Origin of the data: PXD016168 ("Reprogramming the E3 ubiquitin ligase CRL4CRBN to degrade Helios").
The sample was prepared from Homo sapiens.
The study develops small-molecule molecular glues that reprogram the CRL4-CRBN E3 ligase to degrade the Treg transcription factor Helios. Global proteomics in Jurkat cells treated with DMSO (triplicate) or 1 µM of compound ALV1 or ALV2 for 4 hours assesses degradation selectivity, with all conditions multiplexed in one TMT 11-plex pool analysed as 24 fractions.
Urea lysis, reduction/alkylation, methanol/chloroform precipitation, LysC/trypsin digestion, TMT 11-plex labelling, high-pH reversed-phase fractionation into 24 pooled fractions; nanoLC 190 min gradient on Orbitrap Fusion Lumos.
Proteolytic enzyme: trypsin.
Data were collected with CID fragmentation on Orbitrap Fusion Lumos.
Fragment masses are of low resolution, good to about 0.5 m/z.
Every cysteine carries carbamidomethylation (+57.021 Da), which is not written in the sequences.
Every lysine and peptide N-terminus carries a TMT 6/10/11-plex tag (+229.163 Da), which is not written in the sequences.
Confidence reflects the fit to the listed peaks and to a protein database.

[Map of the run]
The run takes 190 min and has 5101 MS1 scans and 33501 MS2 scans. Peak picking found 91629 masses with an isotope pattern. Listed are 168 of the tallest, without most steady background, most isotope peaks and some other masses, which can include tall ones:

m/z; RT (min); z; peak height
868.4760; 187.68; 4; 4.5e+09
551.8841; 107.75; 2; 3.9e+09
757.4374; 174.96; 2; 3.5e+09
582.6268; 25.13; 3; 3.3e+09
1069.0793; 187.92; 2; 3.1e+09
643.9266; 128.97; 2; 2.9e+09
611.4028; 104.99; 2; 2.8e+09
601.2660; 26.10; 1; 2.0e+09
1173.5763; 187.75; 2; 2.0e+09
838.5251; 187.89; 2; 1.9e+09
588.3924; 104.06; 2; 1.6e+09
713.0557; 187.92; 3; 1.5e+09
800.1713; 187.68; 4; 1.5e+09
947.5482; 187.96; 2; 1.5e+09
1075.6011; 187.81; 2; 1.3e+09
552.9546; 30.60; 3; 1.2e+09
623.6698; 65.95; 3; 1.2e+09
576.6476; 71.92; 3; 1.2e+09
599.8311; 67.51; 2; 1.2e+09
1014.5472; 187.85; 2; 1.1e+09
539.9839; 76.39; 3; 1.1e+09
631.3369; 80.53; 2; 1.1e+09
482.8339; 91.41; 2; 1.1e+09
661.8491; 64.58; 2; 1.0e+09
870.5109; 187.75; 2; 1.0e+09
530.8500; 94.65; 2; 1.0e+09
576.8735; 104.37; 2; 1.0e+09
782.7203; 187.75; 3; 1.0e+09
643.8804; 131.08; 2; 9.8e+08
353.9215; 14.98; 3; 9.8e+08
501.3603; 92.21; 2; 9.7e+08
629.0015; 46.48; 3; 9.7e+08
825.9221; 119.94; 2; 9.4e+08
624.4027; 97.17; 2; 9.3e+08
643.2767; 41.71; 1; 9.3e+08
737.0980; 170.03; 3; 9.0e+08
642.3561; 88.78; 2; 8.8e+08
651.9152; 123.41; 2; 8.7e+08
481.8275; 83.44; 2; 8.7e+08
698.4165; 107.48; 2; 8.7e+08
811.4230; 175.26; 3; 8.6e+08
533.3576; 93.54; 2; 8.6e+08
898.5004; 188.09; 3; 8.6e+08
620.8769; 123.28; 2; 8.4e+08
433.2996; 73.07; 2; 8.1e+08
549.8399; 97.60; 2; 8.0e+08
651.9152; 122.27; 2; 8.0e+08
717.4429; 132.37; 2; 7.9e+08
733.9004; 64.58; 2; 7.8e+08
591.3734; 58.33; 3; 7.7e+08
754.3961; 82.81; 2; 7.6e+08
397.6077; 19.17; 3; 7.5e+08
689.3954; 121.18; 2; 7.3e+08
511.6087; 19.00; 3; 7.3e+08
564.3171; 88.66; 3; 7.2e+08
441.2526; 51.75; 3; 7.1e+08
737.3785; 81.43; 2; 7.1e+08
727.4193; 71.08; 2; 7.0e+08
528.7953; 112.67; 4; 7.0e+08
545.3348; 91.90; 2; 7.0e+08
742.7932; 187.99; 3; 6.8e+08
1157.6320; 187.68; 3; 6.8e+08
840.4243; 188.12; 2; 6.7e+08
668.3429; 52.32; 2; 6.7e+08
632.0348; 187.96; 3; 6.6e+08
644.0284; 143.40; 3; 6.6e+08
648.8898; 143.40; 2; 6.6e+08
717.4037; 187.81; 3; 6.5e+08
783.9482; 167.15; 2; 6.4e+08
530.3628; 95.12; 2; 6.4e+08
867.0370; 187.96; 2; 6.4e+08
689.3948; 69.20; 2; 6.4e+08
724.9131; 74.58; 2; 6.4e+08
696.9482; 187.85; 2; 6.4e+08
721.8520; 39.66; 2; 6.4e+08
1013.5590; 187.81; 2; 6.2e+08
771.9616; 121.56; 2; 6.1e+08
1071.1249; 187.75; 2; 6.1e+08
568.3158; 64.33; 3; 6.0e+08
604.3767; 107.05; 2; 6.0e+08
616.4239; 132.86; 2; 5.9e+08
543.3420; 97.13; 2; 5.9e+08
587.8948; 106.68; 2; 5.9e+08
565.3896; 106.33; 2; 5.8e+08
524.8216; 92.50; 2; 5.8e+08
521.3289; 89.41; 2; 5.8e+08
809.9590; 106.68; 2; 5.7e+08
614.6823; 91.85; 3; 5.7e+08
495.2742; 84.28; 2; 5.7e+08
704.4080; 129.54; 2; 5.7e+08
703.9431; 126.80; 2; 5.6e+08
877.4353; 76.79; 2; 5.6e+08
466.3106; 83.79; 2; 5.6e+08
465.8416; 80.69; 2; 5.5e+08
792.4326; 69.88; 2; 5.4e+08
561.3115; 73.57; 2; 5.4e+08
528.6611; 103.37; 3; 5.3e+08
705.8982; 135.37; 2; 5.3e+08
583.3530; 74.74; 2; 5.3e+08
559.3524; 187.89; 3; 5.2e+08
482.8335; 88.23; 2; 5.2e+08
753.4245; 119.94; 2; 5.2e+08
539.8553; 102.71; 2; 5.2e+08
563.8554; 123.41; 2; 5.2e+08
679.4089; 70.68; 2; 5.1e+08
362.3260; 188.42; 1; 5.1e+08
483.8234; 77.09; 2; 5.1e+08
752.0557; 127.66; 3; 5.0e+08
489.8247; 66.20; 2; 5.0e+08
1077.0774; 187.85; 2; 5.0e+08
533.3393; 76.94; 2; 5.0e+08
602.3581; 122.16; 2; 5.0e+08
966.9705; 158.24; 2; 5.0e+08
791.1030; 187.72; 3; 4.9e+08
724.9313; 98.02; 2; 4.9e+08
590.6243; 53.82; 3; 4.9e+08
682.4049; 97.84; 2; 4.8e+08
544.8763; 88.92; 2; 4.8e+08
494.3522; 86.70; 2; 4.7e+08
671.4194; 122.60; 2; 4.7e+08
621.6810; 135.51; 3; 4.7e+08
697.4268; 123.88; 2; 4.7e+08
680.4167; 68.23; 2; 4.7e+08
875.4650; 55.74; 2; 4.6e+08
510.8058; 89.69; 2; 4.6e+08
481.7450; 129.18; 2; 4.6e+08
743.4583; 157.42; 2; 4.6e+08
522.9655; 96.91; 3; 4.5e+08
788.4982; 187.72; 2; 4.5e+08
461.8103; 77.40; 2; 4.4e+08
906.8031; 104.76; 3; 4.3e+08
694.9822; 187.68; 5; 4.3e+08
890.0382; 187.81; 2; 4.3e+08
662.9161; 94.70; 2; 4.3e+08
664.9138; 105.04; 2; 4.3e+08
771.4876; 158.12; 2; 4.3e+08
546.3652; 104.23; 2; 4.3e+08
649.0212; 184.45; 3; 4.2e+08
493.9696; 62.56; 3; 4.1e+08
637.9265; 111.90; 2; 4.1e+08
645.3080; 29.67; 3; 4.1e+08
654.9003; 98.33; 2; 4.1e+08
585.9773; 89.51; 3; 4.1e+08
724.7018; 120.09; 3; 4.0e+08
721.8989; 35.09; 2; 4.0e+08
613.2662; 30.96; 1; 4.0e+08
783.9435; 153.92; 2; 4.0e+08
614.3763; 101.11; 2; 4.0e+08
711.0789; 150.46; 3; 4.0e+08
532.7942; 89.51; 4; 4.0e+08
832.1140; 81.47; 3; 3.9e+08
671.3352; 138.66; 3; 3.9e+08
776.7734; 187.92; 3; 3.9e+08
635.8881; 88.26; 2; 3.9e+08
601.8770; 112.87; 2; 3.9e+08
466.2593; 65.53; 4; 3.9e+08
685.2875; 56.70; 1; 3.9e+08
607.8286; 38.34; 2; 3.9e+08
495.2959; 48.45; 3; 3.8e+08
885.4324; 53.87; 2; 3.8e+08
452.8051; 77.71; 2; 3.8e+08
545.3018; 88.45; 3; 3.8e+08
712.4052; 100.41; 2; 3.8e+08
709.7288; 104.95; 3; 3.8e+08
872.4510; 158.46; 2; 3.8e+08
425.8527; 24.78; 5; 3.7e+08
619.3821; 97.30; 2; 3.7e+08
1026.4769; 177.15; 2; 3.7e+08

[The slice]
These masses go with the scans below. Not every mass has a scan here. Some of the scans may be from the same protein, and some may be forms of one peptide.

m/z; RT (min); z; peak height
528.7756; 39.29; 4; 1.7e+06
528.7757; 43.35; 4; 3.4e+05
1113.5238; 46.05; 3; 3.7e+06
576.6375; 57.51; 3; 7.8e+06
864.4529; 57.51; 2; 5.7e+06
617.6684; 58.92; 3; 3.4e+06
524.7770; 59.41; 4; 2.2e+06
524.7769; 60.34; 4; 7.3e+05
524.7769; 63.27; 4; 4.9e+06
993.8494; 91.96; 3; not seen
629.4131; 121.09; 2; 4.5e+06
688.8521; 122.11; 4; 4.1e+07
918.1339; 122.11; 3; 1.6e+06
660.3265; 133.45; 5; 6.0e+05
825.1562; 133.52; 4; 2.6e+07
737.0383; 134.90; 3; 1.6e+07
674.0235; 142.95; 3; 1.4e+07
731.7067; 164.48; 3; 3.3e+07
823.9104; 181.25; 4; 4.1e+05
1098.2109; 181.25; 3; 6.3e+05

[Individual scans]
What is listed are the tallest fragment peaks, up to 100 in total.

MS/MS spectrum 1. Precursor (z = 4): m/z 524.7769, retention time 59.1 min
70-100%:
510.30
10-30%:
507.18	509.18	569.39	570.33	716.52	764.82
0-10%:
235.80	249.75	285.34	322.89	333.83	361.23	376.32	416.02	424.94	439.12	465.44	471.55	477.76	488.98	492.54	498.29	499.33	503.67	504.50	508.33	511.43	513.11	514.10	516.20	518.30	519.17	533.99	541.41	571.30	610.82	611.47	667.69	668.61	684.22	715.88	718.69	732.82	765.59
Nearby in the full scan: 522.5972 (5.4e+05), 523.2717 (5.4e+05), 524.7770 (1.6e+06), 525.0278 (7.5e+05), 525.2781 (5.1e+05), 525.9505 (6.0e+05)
Interpretation: MHAPPINM(+15.99)ESVHMK (strong)
From: Coatomer subunit delta (ARCN1, P48444)
Fragment assignments:
* 249.75 = b2^2
* 285.34 = b3^2
* 322.89 = y3^2
* 333.83 = b4^2
* 376.32 = y1
* 498.29 = b2
* 499.33 = b2 iso1
* 507.18 = y2
* 508.33 = y2 iso1
* 510.30 = y11^3
* 569.39 = b3 or b8^2
* 610.82 = y8^2
* 667.69 = y9^2
* 715.88 = y10^2
* 764.82 = y11^2

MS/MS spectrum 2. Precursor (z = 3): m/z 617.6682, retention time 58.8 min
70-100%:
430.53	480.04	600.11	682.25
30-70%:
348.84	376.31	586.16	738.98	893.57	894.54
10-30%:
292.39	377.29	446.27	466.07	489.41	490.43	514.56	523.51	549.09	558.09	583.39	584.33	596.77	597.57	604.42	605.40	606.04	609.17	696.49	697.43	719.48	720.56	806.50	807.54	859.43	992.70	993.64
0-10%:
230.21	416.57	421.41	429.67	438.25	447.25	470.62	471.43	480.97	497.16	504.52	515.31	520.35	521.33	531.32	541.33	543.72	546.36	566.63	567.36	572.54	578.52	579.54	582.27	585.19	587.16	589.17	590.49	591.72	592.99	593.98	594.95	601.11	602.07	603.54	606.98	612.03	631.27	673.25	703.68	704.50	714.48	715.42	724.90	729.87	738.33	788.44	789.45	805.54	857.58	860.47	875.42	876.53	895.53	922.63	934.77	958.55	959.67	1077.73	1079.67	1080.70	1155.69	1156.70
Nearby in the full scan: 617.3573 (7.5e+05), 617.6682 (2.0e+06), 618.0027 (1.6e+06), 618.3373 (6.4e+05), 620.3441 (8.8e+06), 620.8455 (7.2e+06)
Interpretation: TN(+0.98)HIYVSSDDIK (strong)
From: Pre-mRNA-processing-splicing factor 8 (PRPF8, Q6P2Q9)
Fragment assignments:
* 292.39 = b3^2
* 348.84 = b4^2
* 376.31 = y1
* 377.29 = y1 iso1
* 430.53 = b5^2
* 446.27 = b2
* 480.04 = b6^2
* 489.41 = y2
* 514.56 = b7-H2O^2
* 523.51 = b7^2
* 558.09 = b8-H2O^2
* 578.52 = y8^2
* 583.39 = b3
* 584.33 = b3 iso1
* 604.42 = y3
* 612.03 = precursor-H2O^3
* 682.25 = b10^2
* 696.49 = b4
* 697.43 = b4 iso1
* 719.48 = y4
* 720.56 = y4 iso1
* 806.50 = y5
* 859.43 = b5
* 860.47 = b5 iso1
* 893.57 = y6
* 958.55 = b6
* 992.70 = y7
* 1155.69 = y8

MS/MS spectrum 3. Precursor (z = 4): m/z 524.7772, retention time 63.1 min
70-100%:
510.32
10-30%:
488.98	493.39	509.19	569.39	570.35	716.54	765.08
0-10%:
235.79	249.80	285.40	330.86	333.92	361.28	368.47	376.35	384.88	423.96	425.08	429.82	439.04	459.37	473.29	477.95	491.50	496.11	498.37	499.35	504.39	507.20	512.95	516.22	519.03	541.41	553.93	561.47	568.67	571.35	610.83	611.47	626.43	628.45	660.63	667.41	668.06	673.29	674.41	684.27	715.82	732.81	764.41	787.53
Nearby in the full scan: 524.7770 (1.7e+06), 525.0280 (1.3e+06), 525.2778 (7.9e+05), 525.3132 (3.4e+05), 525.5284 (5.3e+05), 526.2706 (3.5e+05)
Same precursor as scan 1, but 4 min later. A modification may sit on another residue here, which would move the fragments between the two sites. Recurring here: that scan's b2, b2^2, b3^2, b4^2, y1, y8^2, y11^2 and y11^3.
Interpretation: MHAPPINMESVHM(+15.99)K (strong); MHAPPINM(+15.99)ESVHMK (very weak)
From: Coatomer subunit delta (ARCN1, P48444)
Fragment assignments (best match):
* 249.80 = b2^2
* 285.40 = b3^2
* 333.92 = b4^2
* 376.35 = y1
* 439.04 = b6^2
* 498.37 = b2
* 499.35 = b2 iso1
* 510.32 = y11^3
* 569.39 = b3
* 570.35 = b3 iso1
* 610.83 = y8^2
* 764.41 = y11^2

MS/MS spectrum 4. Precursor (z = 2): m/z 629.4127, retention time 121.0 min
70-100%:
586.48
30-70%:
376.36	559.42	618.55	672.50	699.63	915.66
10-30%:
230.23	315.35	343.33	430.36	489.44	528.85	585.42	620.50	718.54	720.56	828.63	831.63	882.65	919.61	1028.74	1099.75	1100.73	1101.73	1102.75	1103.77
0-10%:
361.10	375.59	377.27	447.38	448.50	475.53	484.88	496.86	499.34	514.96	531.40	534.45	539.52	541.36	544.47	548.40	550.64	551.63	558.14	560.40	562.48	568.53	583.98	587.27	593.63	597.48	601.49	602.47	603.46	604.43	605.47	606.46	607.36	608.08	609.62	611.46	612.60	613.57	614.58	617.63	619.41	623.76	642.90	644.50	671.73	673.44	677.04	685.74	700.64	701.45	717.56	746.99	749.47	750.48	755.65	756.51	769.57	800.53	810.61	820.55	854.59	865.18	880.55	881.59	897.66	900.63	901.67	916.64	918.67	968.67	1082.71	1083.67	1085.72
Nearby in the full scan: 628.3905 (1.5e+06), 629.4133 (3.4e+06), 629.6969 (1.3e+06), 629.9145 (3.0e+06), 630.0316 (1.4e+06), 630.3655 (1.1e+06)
Interpretation: ISELPLK (very strong)
From: Zinc finger protein 407 (ZNF407, Q9C0G0)
Fragment assignments:
* 315.35 = a1
* 343.33 = b1
* 376.36 = y1
* 377.27 = y1 iso1
* 430.36 = b2
* 489.44 = y2
* 531.40 = a3
* 541.36 = b3-H2O
* 559.42 = b3
* 560.40 = b3 iso1
* 568.53 = y3-H2O
* 586.48 = y3
* 620.50 = precursor-H2O^2
* 644.50 = a4
* 672.50 = b4
* 673.44 = b4 iso1
* 699.63 = y4
* 700.64 = y4 iso1
* 769.57 = b5
* 810.61 = y5-H2O
* 828.63 = y5
* 854.59 = a6
* 882.65 = b6
* 897.66 = y6-H2O
* 915.66 = y6
* 916.64 = y6 iso1

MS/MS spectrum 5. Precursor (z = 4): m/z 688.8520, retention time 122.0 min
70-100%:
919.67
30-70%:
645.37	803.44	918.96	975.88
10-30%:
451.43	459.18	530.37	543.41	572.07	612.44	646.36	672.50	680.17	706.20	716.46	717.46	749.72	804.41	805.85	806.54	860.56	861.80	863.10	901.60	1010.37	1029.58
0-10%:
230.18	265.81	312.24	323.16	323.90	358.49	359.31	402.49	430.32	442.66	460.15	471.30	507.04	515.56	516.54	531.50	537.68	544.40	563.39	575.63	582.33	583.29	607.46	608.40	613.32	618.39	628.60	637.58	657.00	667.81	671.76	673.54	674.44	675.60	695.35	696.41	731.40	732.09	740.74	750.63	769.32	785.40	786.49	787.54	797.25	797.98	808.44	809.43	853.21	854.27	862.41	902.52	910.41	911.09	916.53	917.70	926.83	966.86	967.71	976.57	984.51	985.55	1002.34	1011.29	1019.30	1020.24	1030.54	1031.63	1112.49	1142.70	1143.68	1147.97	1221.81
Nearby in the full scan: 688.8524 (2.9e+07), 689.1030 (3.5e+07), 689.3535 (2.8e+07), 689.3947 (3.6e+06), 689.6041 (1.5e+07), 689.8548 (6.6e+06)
Interpretation: SLLENDQLLSHGGQDLSADAFHR (very strong)
From: Tuftelin-interacting protein 11 (TFIP11, Q9UBB9)
Fragment assignments:
* 312.24 = y2
* 402.49 = y7^2 or a2
* 430.32 = b2
* 451.43 = b6^2
* 459.18 = y3 or y8^2
* 515.56 = b7^2 or a3
* 530.37 = y4
* 531.50 = y4 iso1
* 543.41 = b3
* 544.40 = b3 iso1
* 572.07 = b8^2
* 618.39 = y17^3
* 637.58 = y12^2
* 645.37 = y5
* 646.36 = y5 iso1
* 672.50 = b4
* 673.54 = b4 iso1
* 706.20 = y13^2
* 716.46 = y6
* 717.46 = y6 iso1
* 749.72 = y14^2
* 785.40 = y7-H2O
* 786.49 = b5
* 787.54 = b5 iso1
* 803.44 = y7
* 804.41 = y7 iso1
* 805.85 = y15^2
* 861.80 = b14^2
* 901.60 = b6
* 902.52 = b6 iso1
* 916.53 = y8
* 918.96 = b15^2
* 975.88 = b16^2
* 1029.58 = b7
* 1030.54 = b7 iso1
* 1142.70 = b8

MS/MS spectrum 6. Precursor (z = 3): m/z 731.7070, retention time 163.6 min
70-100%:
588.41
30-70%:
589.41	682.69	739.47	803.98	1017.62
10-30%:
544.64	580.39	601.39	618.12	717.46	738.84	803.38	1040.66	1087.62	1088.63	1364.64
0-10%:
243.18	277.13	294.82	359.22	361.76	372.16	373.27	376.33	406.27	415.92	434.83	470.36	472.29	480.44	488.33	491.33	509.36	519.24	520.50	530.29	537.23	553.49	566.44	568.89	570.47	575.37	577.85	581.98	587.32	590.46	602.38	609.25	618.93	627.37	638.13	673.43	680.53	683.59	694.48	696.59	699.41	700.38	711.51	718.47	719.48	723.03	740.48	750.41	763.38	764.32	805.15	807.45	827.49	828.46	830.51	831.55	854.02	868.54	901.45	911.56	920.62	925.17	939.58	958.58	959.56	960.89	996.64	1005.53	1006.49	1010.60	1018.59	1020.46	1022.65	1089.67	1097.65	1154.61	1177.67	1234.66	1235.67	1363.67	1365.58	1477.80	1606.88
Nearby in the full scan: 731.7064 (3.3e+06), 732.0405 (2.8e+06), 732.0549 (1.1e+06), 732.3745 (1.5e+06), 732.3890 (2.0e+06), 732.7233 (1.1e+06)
Interpretation: ELEPEMEFEIEPDK (very strong)
From: Pinin (PNN, Q9H307)
Fragment assignments:
* 294.82 = y3^2
* 376.33 = y1
* 491.33 = y2
* 544.64 = b7^2
* 570.47 = y3-H2O
* 588.41 = y3
* 589.41 = y3 iso1
* 601.39 = b3
* 602.38 = b3 iso1
* 618.12 = b8^2
* 682.69 = b9^2
* 717.46 = y4
* 718.47 = y4 iso1
* 738.84 = b10^2
* 803.38 = b11^2
* 827.49 = b5
* 828.46 = b5 iso1
* 830.51 = y5
* 958.58 = b6
* 959.56 = y6
* 1087.62 = b7
* 1088.63 = y7-H2O
* 1089.67 = y7-H2O iso1
* 1234.66 = b8
* 1235.67 = y8
* 1363.67 = b9

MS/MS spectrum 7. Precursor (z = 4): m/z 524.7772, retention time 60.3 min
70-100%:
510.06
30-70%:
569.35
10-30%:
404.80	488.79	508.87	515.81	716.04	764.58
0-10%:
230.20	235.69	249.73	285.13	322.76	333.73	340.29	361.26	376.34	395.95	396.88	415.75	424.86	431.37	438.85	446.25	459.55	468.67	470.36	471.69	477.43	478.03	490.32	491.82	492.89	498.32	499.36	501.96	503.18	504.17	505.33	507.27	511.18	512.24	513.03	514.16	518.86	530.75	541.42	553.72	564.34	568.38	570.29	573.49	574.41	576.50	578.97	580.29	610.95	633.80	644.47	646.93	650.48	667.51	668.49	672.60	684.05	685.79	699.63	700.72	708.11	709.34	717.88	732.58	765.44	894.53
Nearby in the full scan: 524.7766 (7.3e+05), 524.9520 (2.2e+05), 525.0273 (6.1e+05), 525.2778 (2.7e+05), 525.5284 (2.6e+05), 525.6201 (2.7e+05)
Same precursor as scan 3, but 3 min earlier. A modification may sit on another residue here, which would move the fragments between the two sites. Shared peaks include that scan's b2, b2^2, b4^2, b6^2, y1, y8^2, y11^2 and y11^3.
Interpretation: MHAPPINM(+15.99)ESVHMK (very strong)
From: Coatomer subunit delta (ARCN1, P48444)
Fragment assignments:
* 249.73 = b2^2
* 322.76 = y3^2
* 333.73 = b4^2
* 376.34 = y1
* 438.85 = b6^2
* 498.32 = b2
* 499.36 = b2 iso1
* 507.27 = y2
* 510.06 = y11^3
* 569.35 = b3 or b8^2
* 610.95 = y8^2
* 667.51 = y9^2
* 716.04 = y10^2
* 764.58 = y11^2

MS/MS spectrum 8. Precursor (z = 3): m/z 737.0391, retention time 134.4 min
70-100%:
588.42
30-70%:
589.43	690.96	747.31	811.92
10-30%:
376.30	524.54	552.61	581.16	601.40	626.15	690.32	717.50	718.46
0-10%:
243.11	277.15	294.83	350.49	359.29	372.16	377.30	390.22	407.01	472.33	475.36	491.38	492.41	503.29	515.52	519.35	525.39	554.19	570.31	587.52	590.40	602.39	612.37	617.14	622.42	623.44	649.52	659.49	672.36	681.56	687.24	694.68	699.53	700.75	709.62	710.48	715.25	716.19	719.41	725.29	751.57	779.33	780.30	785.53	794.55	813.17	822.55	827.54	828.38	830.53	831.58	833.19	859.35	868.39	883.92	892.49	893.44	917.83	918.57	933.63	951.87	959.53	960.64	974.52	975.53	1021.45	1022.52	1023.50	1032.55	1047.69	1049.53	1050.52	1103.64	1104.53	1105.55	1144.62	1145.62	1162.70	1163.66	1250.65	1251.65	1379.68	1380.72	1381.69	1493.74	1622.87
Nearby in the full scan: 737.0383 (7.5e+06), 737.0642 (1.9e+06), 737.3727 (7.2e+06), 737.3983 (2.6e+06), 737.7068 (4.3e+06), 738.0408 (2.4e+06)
Relative to scan 6, the neutral mass is about 16.00 Da heavier. Shared peaks include that scan's b3, b5, y1, y2, y3, y3^2, y4 and y5. Shifted by that mass, divided by the ion's charge: that scan's b6 to 974.52, b7 to 1103.64, b7^2 to 552.61, b8 to 1250.65, b8^2 to 626.15.
Interpretation: ELEPEM(+15.99)EFEIEPDK (very strong)
From: Pinin (PNN, Q9H307)
Fragment assignments:
* 294.83 = y3^2
* 376.30 = y1
* 377.30 = y1 iso1
* 491.38 = y2
* 492.41 = y2 iso1
* 552.61 = b7^2
* 588.42 = y3
* 589.43 = y3 iso1
* 601.40 = b3
* 602.39 = b3 iso1
* 626.15 = b8^2
* 690.32 = b9^2
* 717.50 = y4
* 718.46 = y4 iso1
* 747.31 = b10^2
* 827.54 = b5
* 828.38 = b5 iso1
* 830.53 = y5
* 974.52 = b6
* 1103.64 = b7
* 1250.65 = b8
* 1379.68 = b9

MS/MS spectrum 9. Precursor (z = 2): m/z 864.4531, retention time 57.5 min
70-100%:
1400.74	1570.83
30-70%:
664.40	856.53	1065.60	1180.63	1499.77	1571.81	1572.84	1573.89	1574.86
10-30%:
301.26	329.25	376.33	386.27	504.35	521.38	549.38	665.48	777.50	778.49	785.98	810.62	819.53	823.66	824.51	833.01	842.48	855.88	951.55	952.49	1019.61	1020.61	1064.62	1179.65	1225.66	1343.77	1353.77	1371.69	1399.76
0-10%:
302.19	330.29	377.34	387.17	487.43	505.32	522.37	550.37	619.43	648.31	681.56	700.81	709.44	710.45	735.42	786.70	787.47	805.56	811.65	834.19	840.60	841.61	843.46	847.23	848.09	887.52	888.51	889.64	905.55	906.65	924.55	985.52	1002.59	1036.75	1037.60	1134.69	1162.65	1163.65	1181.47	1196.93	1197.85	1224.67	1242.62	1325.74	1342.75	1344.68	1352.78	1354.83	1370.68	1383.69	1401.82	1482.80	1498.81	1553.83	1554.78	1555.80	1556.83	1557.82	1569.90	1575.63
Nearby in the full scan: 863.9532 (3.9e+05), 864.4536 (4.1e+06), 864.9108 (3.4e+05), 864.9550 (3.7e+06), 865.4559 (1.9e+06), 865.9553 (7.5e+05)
Interpretation: VGYCNQLCQK (very strong)
From: Ubiquitin carboxyl-terminal hydrolase 19 (USP19, O94966)
Fragment assignments:
* 301.26 = a1
* 329.25 = b1
* 376.33 = y1
* 377.34 = y1 iso1
* 386.27 = b2
* 487.43 = y2-NH3
* 504.35 = y2
* 505.32 = y2 iso1
* 521.38 = a3
* 549.38 = b3
* 664.40 = y3
* 665.48 = y3 iso1
* 709.44 = b4
* 777.50 = y4
* 805.56 = b5-H2O
* 887.52 = y5-H2O
* 888.51 = y5-NH3
* 905.55 = y5
* 951.55 = b6
* 1002.59 = y6-NH3
* 1019.61 = y6
* 1064.62 = b7
* 1162.65 = y7-NH3
* 1179.65 = y7
* 1224.67 = b8
* 1325.74 = y8-NH3
* 1342.75 = y8
* 1352.78 = b9
* 1399.76 = y9

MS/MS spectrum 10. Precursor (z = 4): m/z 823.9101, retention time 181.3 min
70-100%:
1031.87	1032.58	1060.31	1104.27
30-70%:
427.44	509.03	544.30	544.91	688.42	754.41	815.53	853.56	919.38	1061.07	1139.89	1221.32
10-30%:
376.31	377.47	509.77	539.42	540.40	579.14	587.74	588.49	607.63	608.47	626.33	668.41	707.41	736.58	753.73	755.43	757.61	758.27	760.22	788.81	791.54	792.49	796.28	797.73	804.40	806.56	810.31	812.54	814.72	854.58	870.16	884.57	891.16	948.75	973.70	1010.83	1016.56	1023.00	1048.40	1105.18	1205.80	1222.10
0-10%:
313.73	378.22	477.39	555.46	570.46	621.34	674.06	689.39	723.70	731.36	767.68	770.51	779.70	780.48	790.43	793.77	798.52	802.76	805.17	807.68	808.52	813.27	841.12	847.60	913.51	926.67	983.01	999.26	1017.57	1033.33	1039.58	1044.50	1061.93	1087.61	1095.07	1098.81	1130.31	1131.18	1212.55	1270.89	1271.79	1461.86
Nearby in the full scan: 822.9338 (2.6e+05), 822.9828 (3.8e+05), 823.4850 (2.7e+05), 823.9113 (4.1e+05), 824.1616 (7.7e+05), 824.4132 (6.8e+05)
Interpretation: LDPAQVYASGPNAWDTAVHDASEEYK (very strong)
From: Transmembrane protein 222 (TMEM222, Q9H0R3)
Fragment assignments:
* 376.31 = y1
* 427.44 = b6^2
* 509.03 = b7^2
* 539.42 = y2
* 555.46 = b3
* 626.33 = b4
* 668.41 = y3
* 688.42 = y16^3
* 754.41 = b5
* 755.43 = b5 iso1
* 757.61 = b13^2
* 780.48 = y4-NH3
* 853.56 = b6
* 854.58 = b6 iso1
* 884.57 = y5
* 913.51 = y23^3
* 983.01 = y15^2
* 1016.56 = b7
* 1017.57 = b7 iso1
* 1031.87 = y16^2
* 1060.31 = y17^2
* 1087.61 = b8

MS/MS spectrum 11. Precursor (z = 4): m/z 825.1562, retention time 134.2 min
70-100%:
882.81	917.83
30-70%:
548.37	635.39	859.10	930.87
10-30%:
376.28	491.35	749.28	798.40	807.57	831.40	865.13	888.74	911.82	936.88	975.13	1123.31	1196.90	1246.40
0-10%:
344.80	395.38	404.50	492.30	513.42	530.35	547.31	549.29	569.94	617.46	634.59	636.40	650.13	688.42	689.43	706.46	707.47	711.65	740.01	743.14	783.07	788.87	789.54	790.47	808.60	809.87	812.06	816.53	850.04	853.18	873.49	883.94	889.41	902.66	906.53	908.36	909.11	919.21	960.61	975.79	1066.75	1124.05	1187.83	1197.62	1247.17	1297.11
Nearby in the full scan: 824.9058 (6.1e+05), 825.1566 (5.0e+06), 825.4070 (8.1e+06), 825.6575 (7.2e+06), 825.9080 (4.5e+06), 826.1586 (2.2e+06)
Interpretation: GHGDSVDQLCWHPSNPDLFVTASGDK (very strong)
From: THO complex subunit 3 (THOC3, Q96J01)
Fragment assignments:
* 376.28 = y1
* 491.35 = y2
* 492.30 = y2 iso1
* 548.37 = y3
* 549.29 = y3 iso1
* 569.94 = b9^2
* 617.46 = y4-H2O
* 635.39 = y4
* 636.40 = y4 iso1
* 688.42 = y5-H2O
* 689.43 = y5-H2O iso1
* 706.46 = y5
* 707.47 = y5 iso1
* 711.65 = b17^3
* 749.28 = b18^3
* 789.54 = y6-H2O
* 790.47 = y6-H2O iso1
* 798.40 = b19^3
* 807.57 = y6
* 808.60 = y6 iso1
* 831.40 = b20^3
* 865.13 = b21^3
* 888.74 = b22^3
* 906.53 = y7
* 917.83 = b23^3
* 936.88 = b24^3
* 960.61 = b15^2
* 975.13 = b25^3
* 1066.75 = b17^2
* 1123.31 = b18^2
* 1196.90 = b19^2
* 1246.40 = b20^2
* 1297.11 = b21^2

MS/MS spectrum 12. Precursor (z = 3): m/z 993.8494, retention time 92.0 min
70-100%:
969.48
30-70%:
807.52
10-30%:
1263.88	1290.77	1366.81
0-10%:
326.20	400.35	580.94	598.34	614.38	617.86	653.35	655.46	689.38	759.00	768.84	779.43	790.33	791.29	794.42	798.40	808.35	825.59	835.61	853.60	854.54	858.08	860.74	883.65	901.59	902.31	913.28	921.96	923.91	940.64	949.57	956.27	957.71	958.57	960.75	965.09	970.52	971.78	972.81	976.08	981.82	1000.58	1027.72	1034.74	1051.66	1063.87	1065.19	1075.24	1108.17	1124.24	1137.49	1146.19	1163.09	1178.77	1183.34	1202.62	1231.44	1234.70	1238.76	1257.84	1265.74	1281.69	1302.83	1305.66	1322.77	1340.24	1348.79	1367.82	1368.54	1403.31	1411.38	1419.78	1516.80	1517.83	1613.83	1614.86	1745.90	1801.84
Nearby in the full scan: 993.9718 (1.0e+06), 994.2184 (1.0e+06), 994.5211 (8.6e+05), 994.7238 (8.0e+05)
Interpretation: AVPTGPTPLDSTPPGGAPHPLTGQEEAR (very strong)
From: Ubiquitin carboxyl-terminal hydrolase 19 (USP19, O94966)
Fragment assignments:
* 400.35 = b2
* 689.38 = y6
* 759.00 = y15^2
* 807.52 = y16^2
* 853.60 = b7
* 854.54 = b7 iso1
* 901.59 = y18^2
* 981.82 = b19-H2O^2
* 1000.58 = y9
* 1163.09 = y23^2
* 1178.77 = b10
* 1234.70 = y11
* 1265.74 = b11
* 1290.77 = y26^2
* 1340.24 = y27^2
* 1348.79 = b12-H2O
* 1366.81 = b12
* 1419.78 = y14
* 1516.80 = y15
* 1517.83 = y15 iso1
* 1613.83 = y16
* 1614.86 = y16 iso1
* 1745.90 = b17

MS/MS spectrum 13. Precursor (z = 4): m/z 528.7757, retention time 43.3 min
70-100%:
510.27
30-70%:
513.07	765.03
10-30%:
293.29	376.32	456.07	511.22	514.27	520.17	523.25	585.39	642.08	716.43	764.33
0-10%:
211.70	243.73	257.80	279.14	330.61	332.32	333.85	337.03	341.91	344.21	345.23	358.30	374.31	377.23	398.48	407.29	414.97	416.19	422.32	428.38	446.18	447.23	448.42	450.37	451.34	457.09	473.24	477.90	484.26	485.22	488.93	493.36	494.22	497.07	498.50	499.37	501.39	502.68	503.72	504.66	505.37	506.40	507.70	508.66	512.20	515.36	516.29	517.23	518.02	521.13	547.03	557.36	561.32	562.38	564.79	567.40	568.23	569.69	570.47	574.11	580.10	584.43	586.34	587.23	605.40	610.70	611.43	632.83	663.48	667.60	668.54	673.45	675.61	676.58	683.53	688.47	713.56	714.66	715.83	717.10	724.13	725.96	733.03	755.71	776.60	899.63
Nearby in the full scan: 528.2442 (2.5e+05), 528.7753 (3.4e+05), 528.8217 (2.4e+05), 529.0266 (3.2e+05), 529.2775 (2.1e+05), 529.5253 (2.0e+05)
Against scan 3, the neutral mass is about 15.99 Da heavier. Shared peaks include that scan's y1, y11^2 and y11^3. Shifted by that mass, divided by the ion's charge: scan 3's b3 to 585.39, b3^2 to 293.29.
Interpretation: M(+15.99)HAPPINMESVHM(+15.99)K (strong)
From: Coatomer subunit delta (ARCN1, P48444)
Fragment assignments:
* 293.29 = b3^2
* 376.32 = y1
* 510.27 = y11^3
* 523.25 = y2
* 569.69 = b8^2
* 585.39 = b3
* 586.34 = b3 iso1
* 764.33 = y11^2

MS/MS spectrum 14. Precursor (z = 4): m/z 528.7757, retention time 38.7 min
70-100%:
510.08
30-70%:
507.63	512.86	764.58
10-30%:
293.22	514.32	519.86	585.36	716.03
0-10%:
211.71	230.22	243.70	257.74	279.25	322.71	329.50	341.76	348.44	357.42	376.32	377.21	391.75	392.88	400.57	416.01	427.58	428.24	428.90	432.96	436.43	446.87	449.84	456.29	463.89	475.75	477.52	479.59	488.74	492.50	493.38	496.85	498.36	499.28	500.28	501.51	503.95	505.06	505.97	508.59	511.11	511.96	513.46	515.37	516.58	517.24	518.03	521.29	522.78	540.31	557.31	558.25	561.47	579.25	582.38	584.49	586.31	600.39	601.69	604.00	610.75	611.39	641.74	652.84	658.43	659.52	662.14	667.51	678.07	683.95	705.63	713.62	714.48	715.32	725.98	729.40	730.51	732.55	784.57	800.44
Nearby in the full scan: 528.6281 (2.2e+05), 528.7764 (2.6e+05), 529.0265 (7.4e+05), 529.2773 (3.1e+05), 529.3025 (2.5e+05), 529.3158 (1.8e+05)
Same precursor as scan 13, but 5 min earlier. A modification may sit on another residue here, which would move the fragments between the two sites. The peaks in common include that scan's b3, b3^2, y1, y11^2 and y11^3.
Interpretation: M(+15.99)HAPPINM(+15.99)ESVHMK (very strong)
From: Coatomer subunit delta (ARCN1, P48444)
Fragment assignments:
* 257.74 = b2^2
* 293.22 = b3^2
* 376.32 = y1
* 507.63 = y2
* 508.59 = y2 iso1
* 510.08 = y11^3
* 514.32 = b2
* 515.37 = b2 iso1
* 557.31 = a3
* 585.36 = b3
* 586.31 = b3 iso1
* 716.03 = y10^2
* 764.58 = y11^2

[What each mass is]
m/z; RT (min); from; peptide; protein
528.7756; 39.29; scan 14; M(+15.99)HAPPINM(+15.99)ESVHMK; ARCN1
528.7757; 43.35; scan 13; M(+15.99)HAPPINMESVHM(+15.99)K; ARCN1
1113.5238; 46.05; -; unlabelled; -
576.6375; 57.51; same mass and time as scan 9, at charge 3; VGYCNQLCQK; USP19
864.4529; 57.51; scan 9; VGYCNQLCQK; USP19
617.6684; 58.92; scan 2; TN(+0.98)HIYVSSDDIK; PRPF8
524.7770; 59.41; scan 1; MHAPPINM(+15.99)ESVHMK; ARCN1
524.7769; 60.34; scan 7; MHAPPINM(+15.99)ESVHMK; ARCN1
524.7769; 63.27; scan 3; MHAPPINMESVHM(+15.99)K (site uncertain); ARCN1
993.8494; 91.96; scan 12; AVPTGPTPLDSTPPGGAPHPLTGQEEAR; USP19
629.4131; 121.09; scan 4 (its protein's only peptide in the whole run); ISELPLK; ZNF407 (rests on one peptide)
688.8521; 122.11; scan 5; SLLENDQLLSHGGQDLSADAFHR; TFIP11
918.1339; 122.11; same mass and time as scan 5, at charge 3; SLLENDQLLSHGGQDLSADAFHR; TFIP11
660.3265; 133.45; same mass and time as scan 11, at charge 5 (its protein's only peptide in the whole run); GHGDSVDQLCWHPSNPDLFVTASGDK; THOC3 (rests on one peptide)
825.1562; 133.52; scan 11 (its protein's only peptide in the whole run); GHGDSVDQLCWHPSNPDLFVTASGDK; THOC3 (rests on one peptide)
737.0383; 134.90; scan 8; ELEPEM(+15.99)EFEIEPDK; PNN
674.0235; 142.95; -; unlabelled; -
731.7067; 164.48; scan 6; ELEPEMEFEIEPDK; PNN
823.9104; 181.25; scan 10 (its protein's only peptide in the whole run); LDPAQVYASGPNAWDTAVHDASEEYK; TMEM222 (rests on one peptide)
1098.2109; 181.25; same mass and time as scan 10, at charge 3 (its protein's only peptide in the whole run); LDPAQVYASGPNAWDTAVHDASEEYK; TMEM222 (rests on one peptide)

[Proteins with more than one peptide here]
- Scans 9 and 12: 2 peptides of Ubiquitin carboxyl-terminal hydrolase 19 (USP19, O94966). These scans cover residues 396-423 and 814-823 of its 1318 residues.